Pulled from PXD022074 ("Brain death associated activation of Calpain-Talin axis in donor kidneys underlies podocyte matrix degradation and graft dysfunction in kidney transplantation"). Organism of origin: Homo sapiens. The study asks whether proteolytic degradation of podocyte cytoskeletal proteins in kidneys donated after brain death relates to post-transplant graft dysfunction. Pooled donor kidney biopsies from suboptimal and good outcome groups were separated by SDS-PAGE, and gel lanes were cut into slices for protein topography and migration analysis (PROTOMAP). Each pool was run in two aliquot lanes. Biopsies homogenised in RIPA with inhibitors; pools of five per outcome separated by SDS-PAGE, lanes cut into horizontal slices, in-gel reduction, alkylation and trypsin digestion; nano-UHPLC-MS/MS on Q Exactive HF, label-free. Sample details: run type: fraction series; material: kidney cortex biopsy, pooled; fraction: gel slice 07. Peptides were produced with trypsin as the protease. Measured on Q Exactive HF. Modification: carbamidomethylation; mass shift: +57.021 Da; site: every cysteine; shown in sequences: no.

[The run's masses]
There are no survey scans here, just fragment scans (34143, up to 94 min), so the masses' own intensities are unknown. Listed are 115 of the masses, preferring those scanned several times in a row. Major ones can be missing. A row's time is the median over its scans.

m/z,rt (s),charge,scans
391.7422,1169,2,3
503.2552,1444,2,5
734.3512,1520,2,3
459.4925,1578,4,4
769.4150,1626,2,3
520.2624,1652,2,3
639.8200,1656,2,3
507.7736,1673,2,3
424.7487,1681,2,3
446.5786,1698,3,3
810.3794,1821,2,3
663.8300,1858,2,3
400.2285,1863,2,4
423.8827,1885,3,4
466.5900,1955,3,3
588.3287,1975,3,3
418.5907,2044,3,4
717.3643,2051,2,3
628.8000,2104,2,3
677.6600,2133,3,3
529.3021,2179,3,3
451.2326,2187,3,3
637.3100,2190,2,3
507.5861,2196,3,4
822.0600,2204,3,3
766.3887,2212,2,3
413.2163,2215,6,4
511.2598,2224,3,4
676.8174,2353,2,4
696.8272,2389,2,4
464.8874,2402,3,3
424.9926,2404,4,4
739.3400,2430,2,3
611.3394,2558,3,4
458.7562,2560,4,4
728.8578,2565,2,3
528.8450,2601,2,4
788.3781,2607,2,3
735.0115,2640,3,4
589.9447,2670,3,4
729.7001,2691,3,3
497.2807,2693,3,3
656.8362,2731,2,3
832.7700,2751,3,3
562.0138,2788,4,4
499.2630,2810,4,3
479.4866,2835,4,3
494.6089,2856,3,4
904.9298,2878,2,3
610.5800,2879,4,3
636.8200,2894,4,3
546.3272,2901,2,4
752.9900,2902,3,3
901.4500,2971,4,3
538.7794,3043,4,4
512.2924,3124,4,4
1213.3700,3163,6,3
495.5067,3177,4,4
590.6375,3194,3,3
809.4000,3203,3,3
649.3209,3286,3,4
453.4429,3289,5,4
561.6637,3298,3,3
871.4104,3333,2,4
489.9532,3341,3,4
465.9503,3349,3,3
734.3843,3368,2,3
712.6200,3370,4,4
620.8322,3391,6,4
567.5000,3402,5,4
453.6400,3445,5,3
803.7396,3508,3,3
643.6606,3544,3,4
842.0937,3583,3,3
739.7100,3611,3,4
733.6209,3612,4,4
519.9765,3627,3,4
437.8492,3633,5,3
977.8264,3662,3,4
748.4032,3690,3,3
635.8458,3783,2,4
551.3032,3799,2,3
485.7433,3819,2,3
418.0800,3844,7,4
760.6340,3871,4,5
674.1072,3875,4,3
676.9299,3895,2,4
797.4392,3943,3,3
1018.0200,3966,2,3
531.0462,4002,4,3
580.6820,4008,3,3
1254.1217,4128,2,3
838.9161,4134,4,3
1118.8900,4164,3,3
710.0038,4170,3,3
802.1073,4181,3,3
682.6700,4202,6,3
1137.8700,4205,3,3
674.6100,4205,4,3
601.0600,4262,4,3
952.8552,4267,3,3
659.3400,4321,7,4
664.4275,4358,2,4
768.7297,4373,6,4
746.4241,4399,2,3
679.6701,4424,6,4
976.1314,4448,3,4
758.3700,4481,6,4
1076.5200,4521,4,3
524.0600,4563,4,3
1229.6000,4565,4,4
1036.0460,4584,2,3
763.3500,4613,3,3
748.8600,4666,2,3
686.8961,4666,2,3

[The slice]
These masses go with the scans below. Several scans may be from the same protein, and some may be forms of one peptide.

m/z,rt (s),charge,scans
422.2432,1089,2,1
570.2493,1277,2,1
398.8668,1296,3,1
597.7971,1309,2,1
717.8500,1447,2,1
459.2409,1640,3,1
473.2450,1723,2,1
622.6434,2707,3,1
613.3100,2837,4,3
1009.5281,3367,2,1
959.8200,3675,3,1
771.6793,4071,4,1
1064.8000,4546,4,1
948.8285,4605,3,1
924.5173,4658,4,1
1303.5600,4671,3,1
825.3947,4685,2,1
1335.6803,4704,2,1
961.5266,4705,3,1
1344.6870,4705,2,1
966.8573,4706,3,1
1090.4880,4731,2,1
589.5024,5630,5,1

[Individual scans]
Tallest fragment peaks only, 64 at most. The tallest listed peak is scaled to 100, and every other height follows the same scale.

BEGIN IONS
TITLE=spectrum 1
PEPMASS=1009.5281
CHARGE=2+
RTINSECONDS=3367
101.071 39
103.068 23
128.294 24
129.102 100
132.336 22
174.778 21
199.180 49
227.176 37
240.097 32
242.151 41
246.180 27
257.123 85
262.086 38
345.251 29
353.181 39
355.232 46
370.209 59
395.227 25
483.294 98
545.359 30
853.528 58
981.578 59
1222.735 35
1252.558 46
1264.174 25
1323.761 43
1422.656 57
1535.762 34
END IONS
Peptide: ILQQLGLDSTCEDSIVVK, probability 90%
From: Hexokinase HKDC1 (HKDC1, Q2TB90)
Ions assigned: 101.07 (immonium Q), 129.10 (y1-H2O), 199.18 (a2), 227.18 (b2), 246.18 (y2), 345.25 (y3), 355.23 (b3), 370.21 (int. LQQ), 483.29 (b4), 545.36 (y5), 1252.56 (y11), 1422.66 (y13), 1535.76 (y14)

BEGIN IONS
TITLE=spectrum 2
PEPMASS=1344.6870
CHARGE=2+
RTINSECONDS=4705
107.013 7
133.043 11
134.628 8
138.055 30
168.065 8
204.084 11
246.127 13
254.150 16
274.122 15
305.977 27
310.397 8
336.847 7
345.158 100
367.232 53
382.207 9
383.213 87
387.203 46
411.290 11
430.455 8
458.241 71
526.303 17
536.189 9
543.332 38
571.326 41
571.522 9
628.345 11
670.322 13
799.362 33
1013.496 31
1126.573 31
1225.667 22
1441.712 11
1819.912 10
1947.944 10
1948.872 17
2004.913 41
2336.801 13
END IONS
Peptide: ALCLLLGPDFFTDVITIETADHAR, probability 90%
From: Major vault protein (MVP, Q14764)
Ions assigned: 133.04 (immonium C(cam)), 246.13 (int. LC-CO), 274.12 (int. LC), 345.16 (b3), 383.21 (y3), 387.20 (int. LCL), 458.24 (b4), 543.33 (a5), 571.33 (b5), 670.32 (y6), 799.36 (y7), 1013.50 (y9), 1126.57 (y10), 1225.67 (y11), 1441.71 (y13), 1947.94 (y17)

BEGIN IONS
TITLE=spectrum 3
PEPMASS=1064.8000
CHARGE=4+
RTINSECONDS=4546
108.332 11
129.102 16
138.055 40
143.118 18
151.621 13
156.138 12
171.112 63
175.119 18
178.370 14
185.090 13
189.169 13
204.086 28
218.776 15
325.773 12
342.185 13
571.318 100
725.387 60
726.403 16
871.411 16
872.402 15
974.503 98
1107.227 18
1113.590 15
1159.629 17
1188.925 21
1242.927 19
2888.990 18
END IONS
Peptide: AVIGSTYMLTQDEVLWEKELPPGVEELLNKGQDPLADR isolated at M+2, probability 55%
From: Major vault protein (MVP, Q14764), if the peptide is right
Ions assigned: 143.12 (a2), 171.11 (b2), 175.12 (y1), 571.32 (y5), 871.41 (y8), 974.50 (y18++), 1159.63 (y21++)

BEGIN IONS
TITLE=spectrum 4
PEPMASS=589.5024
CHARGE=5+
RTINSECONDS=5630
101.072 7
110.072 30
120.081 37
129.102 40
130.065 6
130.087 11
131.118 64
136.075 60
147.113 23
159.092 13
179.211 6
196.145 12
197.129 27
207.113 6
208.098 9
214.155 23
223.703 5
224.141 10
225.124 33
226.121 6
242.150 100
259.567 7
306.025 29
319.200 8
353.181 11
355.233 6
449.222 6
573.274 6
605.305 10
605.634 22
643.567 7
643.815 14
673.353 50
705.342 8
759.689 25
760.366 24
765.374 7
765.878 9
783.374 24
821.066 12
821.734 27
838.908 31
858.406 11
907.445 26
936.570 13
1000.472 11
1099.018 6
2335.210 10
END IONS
Peptide: LQLQLAYNWHFEVNDRKDPQETAK, probability 99%
From: Major vault protein (MVP, Q14764)
Ions assigned: 101.07 (immonium Q), 110.07 (immonium H), 120.08 (immonium F), 129.10 (y1-H2O), 130.09 (y1-NH3), 136.08 (immonium Y), 147.11 (y1), 159.09 (immonium W), 214.16 (a2), 224.14 (b2-H2O), 225.12 (b2-NH3), 242.15 (b2), 319.20 (y3), 355.23 (b3), 605.31 (y15+++), 673.35 (y6), 705.34 (y17+++), 759.69 (y18+++), 765.37 (y13++), 765.88 (y13++ M+1), 783.37 (y19+++), 821.07 (y20+++), 838.91 (y14++), 907.45 (y15++), 1000.47 (y16++)

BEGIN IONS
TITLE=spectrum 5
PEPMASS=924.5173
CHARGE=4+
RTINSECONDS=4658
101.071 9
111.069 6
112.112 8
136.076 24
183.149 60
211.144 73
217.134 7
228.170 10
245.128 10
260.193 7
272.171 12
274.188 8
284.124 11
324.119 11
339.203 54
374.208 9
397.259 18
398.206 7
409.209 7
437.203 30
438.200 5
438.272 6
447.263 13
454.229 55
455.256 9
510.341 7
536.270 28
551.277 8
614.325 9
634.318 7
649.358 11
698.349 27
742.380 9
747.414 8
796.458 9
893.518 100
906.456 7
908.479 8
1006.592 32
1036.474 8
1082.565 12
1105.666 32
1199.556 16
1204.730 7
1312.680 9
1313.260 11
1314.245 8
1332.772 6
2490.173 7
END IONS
Peptide: (+26.02)-LAQDPFPLYPGEVLEKDITPLQVVLPNTALHLK, probability 40%
From: Major vault protein (MVP, Q14764), if the peptide is right
Ions assigned: 101.07 (immonium Q), 112.11 (a1), 136.08 (immonium Y), 183.15 (a2), 211.14 (b2), 217.13 (int. PF-CO), 245.13 (int. PF), 260.19 (y2), 284.12 (int. PGE), 339.20 (b3), 374.21 (int. PLY), 397.26 (y3), 437.20 (b4-NH3), 438.27 (int. PLQV), 447.26 (y8++), 454.23 (b4), 510.34 (y4), 551.28 (b5), 698.35 (b6), 796.46 (y7), 893.52 (y8), 908.48 (b8), 1006.59 (y9), 1105.67 (y10), 1204.73 (y11)

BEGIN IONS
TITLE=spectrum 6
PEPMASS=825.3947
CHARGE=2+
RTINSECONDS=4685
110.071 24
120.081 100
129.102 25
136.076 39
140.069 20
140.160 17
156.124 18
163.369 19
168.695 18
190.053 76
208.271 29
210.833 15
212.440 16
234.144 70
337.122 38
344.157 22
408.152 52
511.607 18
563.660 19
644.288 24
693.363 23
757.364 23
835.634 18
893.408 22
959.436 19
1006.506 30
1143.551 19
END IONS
Peptide: (+42.01)-M(+15.99)FAVHLMAFYFSK, probability 99%
From: Hexokinase HKDC1 (HKDC1, Q2TB90)
Ions assigned: 110.07 (immonium H), 120.08 (immonium F), 129.10 (y1-H2O), 136.08 (immonium Y), 190.05 (b1), 234.14 (y2), 337.12 (b2), 344.16 (b3-CH4SO), 408.15 (b3), 644.29 (b5), 757.36 (b6), 893.41 (y7), 959.44 (b8), 1006.51 (y8), 1143.55 (y9)

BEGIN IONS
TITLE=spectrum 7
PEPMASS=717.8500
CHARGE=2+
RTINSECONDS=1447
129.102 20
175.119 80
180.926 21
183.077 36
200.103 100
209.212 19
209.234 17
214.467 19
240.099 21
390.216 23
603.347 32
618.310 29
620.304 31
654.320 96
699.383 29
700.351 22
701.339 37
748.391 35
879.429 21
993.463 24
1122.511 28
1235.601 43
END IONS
Peptide: AQLENMKTESQR, probability 90%
From: Huntingtin-interacting protein 1 (HIP1, O00291)
Ions assigned: 175.12 (y1), 183.08 (b2-NH3), 200.10 (b2), 390.22 (y3), 618.31 (y10++), 620.30 (y5), 748.39 (y6), 879.43 (y7), 993.46 (y8), 1122.51 (y9), 1235.60 (y10)

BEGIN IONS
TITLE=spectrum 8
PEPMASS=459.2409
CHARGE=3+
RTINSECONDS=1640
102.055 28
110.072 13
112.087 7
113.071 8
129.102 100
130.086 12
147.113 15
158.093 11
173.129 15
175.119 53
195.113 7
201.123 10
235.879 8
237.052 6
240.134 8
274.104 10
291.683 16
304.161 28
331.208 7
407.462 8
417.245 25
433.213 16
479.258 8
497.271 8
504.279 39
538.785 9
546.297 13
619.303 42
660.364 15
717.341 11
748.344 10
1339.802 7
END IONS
Peptide: EKKELEDSLER, probability 99%
From: Huntingtin-interacting protein 1 (HIP1, O00291)
Ions assigned: 102.06 (a1), 112.09 (immonium R-NH3), 158.09 (y1-NH3), 173.13 (int. SL-CO), 175.12 (y1), 201.12 (int. SL), 240.13 (b2-H2O), 304.16 (y2), 417.25 (y3), 497.27 (b4-H2O), 504.28 (y4), 619.30 (y5), 748.34 (y6)

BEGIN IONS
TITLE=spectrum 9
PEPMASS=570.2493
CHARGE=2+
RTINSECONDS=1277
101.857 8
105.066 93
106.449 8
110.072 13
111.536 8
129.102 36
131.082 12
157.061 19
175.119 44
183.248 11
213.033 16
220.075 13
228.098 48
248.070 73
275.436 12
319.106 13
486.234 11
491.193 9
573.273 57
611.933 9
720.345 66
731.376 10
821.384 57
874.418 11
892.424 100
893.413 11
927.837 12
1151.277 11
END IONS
Peptide: SCATFSSSHR, probability 99%
From: Protein transport protein Sec31A (SEC31A, O94979)
Ions assigned: 110.07 (immonium H), 175.12 (y1), 220.08 (a2), 248.07 (b2), 319.11 (b3), 486.23 (y4), 573.27 (y5), 720.35 (y6), 821.38 (y7), 874.42 (y8-H2O), 892.42 (y8)

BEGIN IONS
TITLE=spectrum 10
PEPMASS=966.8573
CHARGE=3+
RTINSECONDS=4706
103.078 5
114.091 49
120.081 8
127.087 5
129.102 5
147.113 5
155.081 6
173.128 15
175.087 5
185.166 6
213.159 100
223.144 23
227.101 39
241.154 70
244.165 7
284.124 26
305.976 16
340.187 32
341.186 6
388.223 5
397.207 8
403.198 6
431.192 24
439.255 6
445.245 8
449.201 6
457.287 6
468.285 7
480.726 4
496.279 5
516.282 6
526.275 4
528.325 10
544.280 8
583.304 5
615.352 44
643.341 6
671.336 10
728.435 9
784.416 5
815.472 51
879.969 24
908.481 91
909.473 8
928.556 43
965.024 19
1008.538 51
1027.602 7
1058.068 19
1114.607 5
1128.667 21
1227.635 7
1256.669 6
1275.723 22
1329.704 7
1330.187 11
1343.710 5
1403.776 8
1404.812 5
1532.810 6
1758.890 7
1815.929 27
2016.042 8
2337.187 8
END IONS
Peptide: (+42.01)-VVFGPELVSLGPEEQFTVLSLSAGRPK, probability 85%
From: Major vault protein (MVP, Q14764)
Ions assigned: 114.09 (a1), 120.08 (immonium F), 127.09 (int. GP-CO), 129.10 (y1-H2O), 147.11 (y1), 155.08 (int. GP), 213.16 (a2), 223.14 (b2-H2O), 227.10 (int. PE), 241.15 (b2), 244.17 (y2), 284.12 (int. GPE), 340.19 (int. PEL), 388.22 (b3), 397.21 (int. GPEL), 431.19 (int. FGPE), 439.26 (int. PELV), 445.25 (b4), 457.29 (y4), 528.33 (y5), 615.35 (y6), 643.34 (a6), 671.34 (b6), 728.44 (y7), 784.42 (b7), 815.47 (y8), 879.97 (y16++), 908.48 (y17++), 928.56 (y9), 965.02 (y18++), 1008.54 (y19++), 1058.07 (y20++), 1114.61 (y21++), 1128.67 (y11), 1275.72 (y12), 1329.70 (y25++), 1403.78 (y13), 1815.93 (y17), 2016.04 (y19)

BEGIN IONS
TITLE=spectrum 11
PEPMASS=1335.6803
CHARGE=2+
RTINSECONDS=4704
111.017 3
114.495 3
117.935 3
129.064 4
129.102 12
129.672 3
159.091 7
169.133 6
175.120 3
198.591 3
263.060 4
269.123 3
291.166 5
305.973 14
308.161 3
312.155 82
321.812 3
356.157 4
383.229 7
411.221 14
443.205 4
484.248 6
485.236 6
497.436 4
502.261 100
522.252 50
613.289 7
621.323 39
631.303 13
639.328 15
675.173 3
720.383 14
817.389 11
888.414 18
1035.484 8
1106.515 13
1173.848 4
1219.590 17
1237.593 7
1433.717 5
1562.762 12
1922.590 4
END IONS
Peptide: (-17.03)-QVPVDVVEMKETIIAFAWEPNGSK, probability 99%
From: Eukaryotic translation initiation factor 3 subunit B (EIF3B, P55884)
Ions assigned: 129.10 (y1-H2O), 159.09 (immonium W), 269.12 (int. PNG), 291.17 (y3), 308.16 (b3), 312.16 (int. PVD), 356.16 (int. PNGS), 411.22 (int. VPVD), 484.25 (y5-H2O), 485.24 (y5-NH3), 502.26 (y5), 522.25 (b5), 613.29 (y6-H2O), 621.32 (b6), 631.30 (y6), 639.33 (int. PVDVVE), 720.38 (b7), 817.39 (y7), 888.41 (y8), 1035.48 (y9), 1106.52 (y10), 1219.59 (y11), 1237.59 (b11), 1433.72 (y13), 1562.76 (y14)

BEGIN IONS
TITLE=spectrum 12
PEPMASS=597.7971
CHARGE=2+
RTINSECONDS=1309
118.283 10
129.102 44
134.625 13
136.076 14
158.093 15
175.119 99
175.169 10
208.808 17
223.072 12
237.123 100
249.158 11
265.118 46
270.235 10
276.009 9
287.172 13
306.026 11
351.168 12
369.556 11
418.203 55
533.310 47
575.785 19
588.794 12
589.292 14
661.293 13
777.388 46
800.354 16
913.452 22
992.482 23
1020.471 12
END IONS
Peptide: TYIRQDNER, probability 95%
From: Major vault protein (MVP, Q14764)
Ions assigned: 136.08 (immonium Y), 158.09 (y1-NH3), 175.12 (y1), 237.12 (a2), 265.12 (b2), 418.20 (y3), 588.79 (p-H2O++), 589.29 (p-H2O++ M+1), 661.29 (y5), 777.39 (b6), 800.35 (y6-NH3), 913.45 (y7-NH3), 992.48 (a8), 1020.47 (b8)

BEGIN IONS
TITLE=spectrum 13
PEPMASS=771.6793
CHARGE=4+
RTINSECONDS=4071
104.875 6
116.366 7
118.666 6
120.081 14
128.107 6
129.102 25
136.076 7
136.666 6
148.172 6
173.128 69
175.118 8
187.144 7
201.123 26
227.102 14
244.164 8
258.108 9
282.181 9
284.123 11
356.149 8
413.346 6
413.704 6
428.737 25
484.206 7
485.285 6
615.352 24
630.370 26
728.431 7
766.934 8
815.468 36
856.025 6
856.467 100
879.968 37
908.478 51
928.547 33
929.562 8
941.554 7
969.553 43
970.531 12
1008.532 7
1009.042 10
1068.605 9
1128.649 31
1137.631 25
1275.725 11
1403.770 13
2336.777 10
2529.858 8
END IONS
Relative to scan 10, this peptide measures about 185.14 Da heavier. Recurring here: that scan's y8, y9, y11, y12, y13, y16++, y17++ and y19++. Shifted by that mass: scan 10's b4 to 630.37 (b6 here), b6 to 856.47 (b8 here), b7 to 969.55 (b9 here).
Peptide: ARVVFGPELVSLGPEEQFTVLSLSAGRPK, probability 90%
From: Major vault protein (MVP, Q14764)
Ions assigned: 120.08 (immonium F), 129.10 (y1-H2O), 173.13 (int. SL-CO), 201.12 (int. SL), 227.10 (int. PE), 244.16 (y2), 258.11 (int. EQ), 284.12 (int. GPE), 428.74 (b8++), 485.29 (b9++), 615.35 (y6), 630.37 (b6), 728.43 (y7), 766.93 (y14++), 815.47 (y8), 856.47 (b8), 879.97 (y16++), 908.48 (y17++), 928.55 (y9), 941.55 (a9), 969.55 (b9), 1008.53 (y19++), 1009.04 (y19++ M+1), 1068.61 (b10), 1128.65 (y11), 1137.63 (b11-H2O), 1275.73 (y12), 1403.77 (y13)

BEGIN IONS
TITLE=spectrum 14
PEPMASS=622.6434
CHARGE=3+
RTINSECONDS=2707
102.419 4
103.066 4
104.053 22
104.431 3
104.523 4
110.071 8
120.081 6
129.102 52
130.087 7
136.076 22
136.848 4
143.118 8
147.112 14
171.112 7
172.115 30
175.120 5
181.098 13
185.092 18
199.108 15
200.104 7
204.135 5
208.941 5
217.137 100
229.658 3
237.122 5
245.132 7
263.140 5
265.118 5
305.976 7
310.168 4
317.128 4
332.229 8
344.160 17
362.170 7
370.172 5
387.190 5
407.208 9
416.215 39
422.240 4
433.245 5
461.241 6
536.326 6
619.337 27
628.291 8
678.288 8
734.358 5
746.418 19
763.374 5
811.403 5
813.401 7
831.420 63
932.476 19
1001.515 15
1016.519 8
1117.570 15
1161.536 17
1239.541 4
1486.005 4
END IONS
Peptide: MLPTYVCGLPDGTEKGK, probability 99%
From: Hexokinase HKDC1 (HKDC1, Q2TB90)
Ions assigned: 104.05 (immonium M), 129.10 (y1-H2O), 130.09 (y1-NH3), 136.08 (immonium Y), 143.12 (int. GL-CO), 147.11 (y1), 171.11 (int. GL), 181.10 (int. PT-H2O), 199.11 (int. PT), 204.14 (y2), 217.14 (a2), 237.12 (int. TY-CO), 245.13 (b2), 263.14 (int. YV), 265.12 (int. TY), 317.13 (int. VCG), 332.23 (y3), 344.16 (int. PTY-H2O), 362.17 (int. PTY), 407.21 (y8-H2O++), 416.22 (y8++), 461.24 (int. PTYV), 619.34 (y6), 628.29 (int. PDGTEK), 678.29 (int. PTYVCG), 734.36 (y7), 811.40 (y15++), 813.40 (y8-H2O), 831.42 (y8), 1001.52 (y10), 1161.54 (y11)

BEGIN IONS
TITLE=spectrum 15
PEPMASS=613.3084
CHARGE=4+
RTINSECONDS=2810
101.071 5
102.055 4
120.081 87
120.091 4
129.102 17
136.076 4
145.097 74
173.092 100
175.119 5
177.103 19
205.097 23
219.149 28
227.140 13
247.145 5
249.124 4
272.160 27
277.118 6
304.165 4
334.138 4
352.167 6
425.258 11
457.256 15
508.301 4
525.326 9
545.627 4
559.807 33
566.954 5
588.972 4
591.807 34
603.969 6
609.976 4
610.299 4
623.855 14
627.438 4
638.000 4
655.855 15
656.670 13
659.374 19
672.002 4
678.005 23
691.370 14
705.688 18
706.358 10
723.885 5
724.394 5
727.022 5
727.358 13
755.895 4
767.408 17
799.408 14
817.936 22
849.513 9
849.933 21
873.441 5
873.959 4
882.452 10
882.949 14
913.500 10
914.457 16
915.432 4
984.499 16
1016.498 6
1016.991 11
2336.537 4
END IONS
Peptide: TAVFGFETSEAKGPDGM(+15.99)ALPRPR, probability 99%
From: Major vault protein (MVP, Q14764)
Ions assigned: 102.06 (immonium E), 120.08 (immonium F), 145.10 (a2), 173.09 (b2), 175.12 (y1), 177.10 (int. FG-CO), 205.10 (int. FG), 219.15 (int. VF-CO), 247.15 (int. VF), 249.12 (int. FE-CO), 272.16 (b3), 277.12 (int. FE), 304.17 (int. VFG), 334.14 (int. GFE), 352.17 (int. FGF), 425.26 (y8-CH4SO++), 457.26 (y8++), 508.30 (y4-NH3), 525.33 (y4), 559.81 (y11-CH4SO++), 566.95 (y16+++), 591.81 (y11++), 609.98 (y17+++), 623.86 (y12-CH4SO++), 655.86 (y12++), 659.37 (y13-CH4SO++), 678.01 (y19+++), 691.37 (y13++), 727.02 (b21+++), 727.36 (b21+++ M+1), 755.90 (y14++), 767.41 (y15-CH4SO++), 799.41 (y15++), 817.94 (y16-CH4SO++), 849.93 (y16++), 882.45 (y17-CH4SO++), 882.95 (y17-CH4SO++ M+1), 913.50 (y8), 914.46 (y17++), 984.50 (y19-CH4SO++), 1016.50 (y19++), 1016.99 (y19++ M+1)

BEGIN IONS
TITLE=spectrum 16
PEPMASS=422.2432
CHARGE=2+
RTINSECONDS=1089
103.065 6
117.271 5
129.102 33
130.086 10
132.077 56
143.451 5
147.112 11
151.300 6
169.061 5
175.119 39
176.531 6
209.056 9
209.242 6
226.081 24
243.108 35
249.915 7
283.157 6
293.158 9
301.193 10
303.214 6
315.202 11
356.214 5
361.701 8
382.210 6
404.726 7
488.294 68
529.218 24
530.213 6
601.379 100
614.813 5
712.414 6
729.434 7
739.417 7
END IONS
Peptide: NQLGQKR, probability 99%
From: Major vault protein (MVP, Q14764)
Ions assigned: 175.12 (y1), 226.08 (b2-NH3), 243.11 (b2), 301.19 (y5++), 303.21 (y2), 488.29 (y4), 601.38 (y5), 712.41 (y6-NH3), 729.43 (y6)

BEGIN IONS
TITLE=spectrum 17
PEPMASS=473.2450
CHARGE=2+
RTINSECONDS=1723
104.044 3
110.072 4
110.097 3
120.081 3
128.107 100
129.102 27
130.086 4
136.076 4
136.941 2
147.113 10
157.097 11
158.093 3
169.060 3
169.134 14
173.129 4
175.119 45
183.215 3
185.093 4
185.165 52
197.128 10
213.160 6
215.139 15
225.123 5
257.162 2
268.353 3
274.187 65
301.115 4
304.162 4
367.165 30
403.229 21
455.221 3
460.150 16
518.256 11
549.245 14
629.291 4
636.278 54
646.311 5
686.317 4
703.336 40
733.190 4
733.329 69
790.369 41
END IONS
Peptide: LVPSCDVR, probability 99%
From: Hexokinase HKDC1 (HKDC1, Q2TB90)
Ions assigned: 157.10 (int. PS-CO), 158.09 (y1-NH3), 169.13 (int. VP-CO), 175.12 (y1), 185.09 (int. PS), 185.17 (a2), 197.13 (int. VP), 213.16 (b2), 257.16 (y2-NH3), 274.19 (y2), 367.17 (y6++), 460.15 (int. PSCD), 549.25 (y4), 636.28 (y5), 733.33 (y6)

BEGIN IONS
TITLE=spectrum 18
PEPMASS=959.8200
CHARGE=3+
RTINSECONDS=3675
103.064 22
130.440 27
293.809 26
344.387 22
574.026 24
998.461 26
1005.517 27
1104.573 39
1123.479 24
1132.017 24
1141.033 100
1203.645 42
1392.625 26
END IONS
Peptide: ILQQLGLDSTCEDSIVVKEVCGAVSR isolated at M+1, probability 55%
From: Hexokinase HKDC1 (HKDC1, Q2TB90), if the peptide is right
Ions assigned: 998.46 (y18++), 1005.52 (y9), 1104.57 (y10), 1132.02 (y21-H2O++), 1141.03 (y21++), 1203.65 (y11)

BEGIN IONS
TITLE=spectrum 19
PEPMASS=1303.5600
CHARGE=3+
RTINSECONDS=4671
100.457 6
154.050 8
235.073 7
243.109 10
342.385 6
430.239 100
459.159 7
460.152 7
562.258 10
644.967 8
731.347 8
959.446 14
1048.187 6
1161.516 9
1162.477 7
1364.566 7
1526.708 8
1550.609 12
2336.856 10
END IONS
Peptide: SM(+15.99)N(+0.98)GALAFVDTSDCTVMNIAEHYMASDVEWDPTGR isolated at M+1, probability 35% or SM(+15.99)NGALAFVDTSDCTVMNIAEHYMASDVEWDPTGR isolated at M+2, probability 15% or SM(+15.99)NGALAFVDTSDCTVMN(+0.98)IAEHYMASDVEWDPTGR isolated at M+1, probability 10%
From: Eukaryotic translation initiation factor 3 subunit B (EIF3B, P55884), if the peptide is right
Ions assigned, assuming the first: 235.07 (b2), 430.24 (y4), 460.15 (b5-H2O), 731.35 (y6), 959.45 (y8), 1161.52 (y10)

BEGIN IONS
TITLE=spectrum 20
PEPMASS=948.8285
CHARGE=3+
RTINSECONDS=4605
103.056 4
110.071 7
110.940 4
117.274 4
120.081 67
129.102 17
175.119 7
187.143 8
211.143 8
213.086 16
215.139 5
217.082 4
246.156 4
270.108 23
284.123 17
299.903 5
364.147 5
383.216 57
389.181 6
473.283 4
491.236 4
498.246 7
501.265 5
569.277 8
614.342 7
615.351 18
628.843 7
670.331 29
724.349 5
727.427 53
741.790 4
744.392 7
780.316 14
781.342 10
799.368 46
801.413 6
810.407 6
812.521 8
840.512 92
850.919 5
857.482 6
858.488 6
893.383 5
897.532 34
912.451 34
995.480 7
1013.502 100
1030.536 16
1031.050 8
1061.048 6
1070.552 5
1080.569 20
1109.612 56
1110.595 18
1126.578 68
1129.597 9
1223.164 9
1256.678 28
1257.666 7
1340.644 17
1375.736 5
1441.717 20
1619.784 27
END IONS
Against scan 2, this peptide measures about 156.10 Da heavier. Recurring here: that scan's y3, y6, y7, y9, y10 and y13. Moved by the same mass: scan 2's b3 to 501.27 (b4 here), b4 to 614.34 (b5 here), b5 to 727.43 (b6 here).
Peptide: RALCLLLGPDFFTDVITIETADHAR, probability 99%
From: Major vault protein (MVP, Q14764)
Ions assigned: 110.07 (immonium H), 120.08 (immonium F), 175.12 (y1), 187.14 (int. IT-CO), 213.09 (int. PD), 215.14 (int. IT), 217.08 (int. TD), 246.16 (y2), 270.11 (int. GPD), 364.15 (int. FTD), 383.22 (y3), 498.25 (y4), 501.27 (b4), 569.28 (y5), 614.34 (b5), 628.84 (b11++), 670.33 (y6), 727.43 (b6), 744.39 (b13-NH3++), 799.37 (y7), 801.41 (b14-H2O++), 810.41 (b14++), 812.52 (a7), 840.51 (b7), 897.53 (b8), 912.45 (y8), 995.48 (y9-H2O), 1013.50 (y9), 1109.61 (b10), 1126.58 (y10), 1129.60 (b20-H2O++), 1256.68 (b11), 1441.72 (y13)

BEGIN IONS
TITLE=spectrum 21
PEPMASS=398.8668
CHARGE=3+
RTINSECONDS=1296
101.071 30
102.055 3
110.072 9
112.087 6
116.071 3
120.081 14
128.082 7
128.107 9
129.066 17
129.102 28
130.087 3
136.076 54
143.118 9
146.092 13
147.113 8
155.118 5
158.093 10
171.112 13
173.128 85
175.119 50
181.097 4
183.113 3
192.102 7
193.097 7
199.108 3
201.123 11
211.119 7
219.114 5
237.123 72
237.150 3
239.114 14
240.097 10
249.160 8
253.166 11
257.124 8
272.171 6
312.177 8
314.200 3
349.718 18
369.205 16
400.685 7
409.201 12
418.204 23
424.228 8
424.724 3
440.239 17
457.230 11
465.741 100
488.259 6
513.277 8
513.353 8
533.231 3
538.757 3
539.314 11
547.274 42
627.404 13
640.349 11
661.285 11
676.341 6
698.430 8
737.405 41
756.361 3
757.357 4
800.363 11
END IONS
The same neutral mass as scan 12, in a different charge state and at about the same time. Shared peaks include that scan's y1, y3 and y5.
Peptide: TYIRQDNER, probability 99%
From: Major vault protein (MVP, Q14764)
Ions assigned: 101.07 (immonium Q), 102.06 (immonium E), 112.09 (immonium R-NH3), 136.08 (immonium Y), 158.09 (y1-NH3), 175.12 (y1), 237.12 (a2), 400.69 (y6-NH3++), 409.20 (y6++), 418.20 (y3), 457.23 (y7-NH3++), 465.74 (y7++), 513.28 (int. IRQD), 533.23 (y4), 538.76 (y8-NH3++), 547.27 (y8++), 661.29 (y5), 800.36 (y6-NH3)

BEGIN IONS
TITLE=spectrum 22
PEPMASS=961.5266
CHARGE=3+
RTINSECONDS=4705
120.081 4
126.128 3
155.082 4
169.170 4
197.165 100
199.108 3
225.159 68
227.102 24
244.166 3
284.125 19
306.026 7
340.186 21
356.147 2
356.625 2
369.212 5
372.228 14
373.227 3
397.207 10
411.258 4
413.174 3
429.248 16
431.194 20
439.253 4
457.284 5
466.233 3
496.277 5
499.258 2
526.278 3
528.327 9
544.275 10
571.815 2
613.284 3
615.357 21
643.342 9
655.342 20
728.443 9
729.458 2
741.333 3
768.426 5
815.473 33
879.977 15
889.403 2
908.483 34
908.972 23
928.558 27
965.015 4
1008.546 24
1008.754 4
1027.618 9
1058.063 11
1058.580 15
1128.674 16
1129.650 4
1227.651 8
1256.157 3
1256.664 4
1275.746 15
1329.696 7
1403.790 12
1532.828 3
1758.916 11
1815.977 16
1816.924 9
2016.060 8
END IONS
Relative to scan 10, this peptide measures about 15.99 Da lighter. Recurring here: that scan's y13, y16++, y17++, y18++, y19, y19++, y20++ and y25++. Moved by the same mass: scan 10's b2 to 225.16, b3 to 372.23, b4 to 429.25, b6 to 655.34, b7 to 768.43.
Peptide: (+26.02)-VVFGPELVSLGPEEQFTVLSLSAGRPK, probability 90%
From: Major vault protein (MVP, Q14764)
Ions assigned: 120.08 (immonium F), 155.08 (int. GP), 197.17 (a2), 199.11 (int. PE-CO), 225.16 (b2), 227.10 (int. PE), 244.17 (y2), 284.13 (int. GPE), 340.19 (int. PEL), 356.15 (int. PEE), 372.23 (b3), 397.21 (int. GPEL), 429.25 (b4), 431.19 (int. FGPE), 439.25 (int. PELV), 457.28 (y4), 528.33 (y5), 615.36 (y6), 655.34 (b6), 728.44 (y7), 768.43 (b7), 815.47 (y8), 879.98 (y16++), 908.48 (y17++), 928.56 (y9), 965.02 (y18++), 1008.55 (y19++), 1027.62 (y10), 1058.06 (y20++), 1128.67 (y11), 1227.65 (y23++), 1256.16 (y24++), 1256.66 (y24++ M+1), 1275.75 (y12), 1329.70 (y25++), 1403.79 (y13), 1532.83 (y14), 1758.92 (y16), 1815.98 (y17), 2016.06 (y19)

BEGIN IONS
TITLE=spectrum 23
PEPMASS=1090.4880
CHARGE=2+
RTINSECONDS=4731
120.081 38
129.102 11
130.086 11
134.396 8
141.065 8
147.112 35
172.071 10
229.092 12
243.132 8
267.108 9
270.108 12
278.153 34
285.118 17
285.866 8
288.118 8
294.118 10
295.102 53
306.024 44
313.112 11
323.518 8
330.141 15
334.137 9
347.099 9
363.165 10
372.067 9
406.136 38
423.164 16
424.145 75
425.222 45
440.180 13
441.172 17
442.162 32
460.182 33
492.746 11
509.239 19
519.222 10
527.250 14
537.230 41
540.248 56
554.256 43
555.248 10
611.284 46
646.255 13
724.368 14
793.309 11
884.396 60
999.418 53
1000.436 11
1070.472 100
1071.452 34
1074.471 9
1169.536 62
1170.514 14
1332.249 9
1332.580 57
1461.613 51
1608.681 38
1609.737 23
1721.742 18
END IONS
Peptide: GNGTELFEYVADCLADFMK, probability 99%
From: Hexokinase HKDC1 (HKDC1, Q2TB90)
Ions assigned: 120.08 (immonium F), 129.10 (y1-H2O), 130.09 (y1-NH3), 147.11 (y1), 172.07 (b2), 229.09 (b3), 243.13 (int. EL), 270.11 (int. GTE-H2O), 278.15 (y2), 288.12 (int. GTE), 313.11 (b4-NH3), 330.14 (b4), 334.14 (int. ADF), 347.10 (int. ADC), 425.22 (y3), 440.18 (int. FEY), 441.17 (b5-H2O), 442.16 (b5-NH3), 460.18 (int. ADCL), 540.25 (y4), 554.26 (b6-H2O), 555.25 (b6-NH3), 611.28 (y5), 724.37 (y6), 884.40 (y7), 999.42 (y8), 1070.47 (y9), 1169.54 (y10), 1332.58 (y11), 1461.61 (y12), 1608.68 (y13)

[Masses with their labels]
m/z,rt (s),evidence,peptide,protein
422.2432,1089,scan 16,NQLGQKR,MVP
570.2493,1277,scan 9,SCATFSSSHR,SEC31A
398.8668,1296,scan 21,TYIRQDNER,MVP
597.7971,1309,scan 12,TYIRQDNER,MVP
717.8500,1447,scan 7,AQLENMKTESQR,HIP1
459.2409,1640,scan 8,EKKELEDSLER,HIP1
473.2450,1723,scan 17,LVPSCDVR,HKDC1
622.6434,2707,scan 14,MLPTYVCGLPDGTEKGK,HKDC1
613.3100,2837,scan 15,TAVFGFETSEAKGPDGM(+15.99)ALPRPR,MVP
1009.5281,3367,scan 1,ILQQLGLDSTCEDSIVVK,HKDC1
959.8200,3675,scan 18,ILQQLGLDSTCEDSIVVKEVCGAVSR isolated at M+1 (uncertain),"HKDC1, if the peptide is right"
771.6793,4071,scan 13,ARVVFGPELVSLGPEEQFTVLSLSAGRPK,MVP
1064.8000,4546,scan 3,AVIGSTYMLTQDEVLWEKELPPGVEELLNKGQDPLADR isolated at M+2 (uncertain),"MVP, if the peptide is right"
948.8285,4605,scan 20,RALCLLLGPDFFTDVITIETADHAR,MVP
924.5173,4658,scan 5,(+26.02)-LAQDPFPLYPGEVLEKDITPLQVVLPNTALHLK (only a guess),"MVP, if the peptide is right"
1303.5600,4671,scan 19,SM(+15.99)N(+0.98)GALAFVDTSDCTVMNIAEHYMASDVEWDPTGR isolated at M+1 (only a guess),"EIF3B, if the peptide is right"
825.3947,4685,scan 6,(+42.01)-M(+15.99)FAVHLMAFYFSK,HKDC1
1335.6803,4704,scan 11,(-17.03)-QVPVDVVEMKETIIAFAWEPNGSK,EIF3B
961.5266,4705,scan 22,(+26.02)-VVFGPELVSLGPEEQFTVLSLSAGRPK,MVP
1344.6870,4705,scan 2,ALCLLLGPDFFTDVITIETADHAR,MVP
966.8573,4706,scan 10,(+42.01)-VVFGPELVSLGPEEQFTVLSLSAGRPK,MVP
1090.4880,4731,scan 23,GNGTELFEYVADCLADFMK,HKDC1
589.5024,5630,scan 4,LQLQLAYNWHFEVNDRKDPQETAK,MVP

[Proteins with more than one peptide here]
- Scans 1, 6, 14, 17 and 23: 5 peptides of Hexokinase HKDC1 (HKDC1, Q2TB90). These scans cover residues 1-13, 121-139, 434-441, 511-527 and 802-819 of its 917 residues. Scan 18 may belong here too.
- Scans 2, 4, 10, 12, 13, 15, 16, 20, 21 and 22: 8 peptides of Major vault protein (MVP, Q14764). These scans cover residues 34-42, 294-300, 478-506, 512-560 and 601-623 of its 893 residues. Scans 3 and 5 may belong here too.
- Scans 7 and 8: 2 peptides of Huntingtin-interacting protein 1 (HIP1, O00291). These scans cover residues 389-400 and 509-519 of its 1037 residues.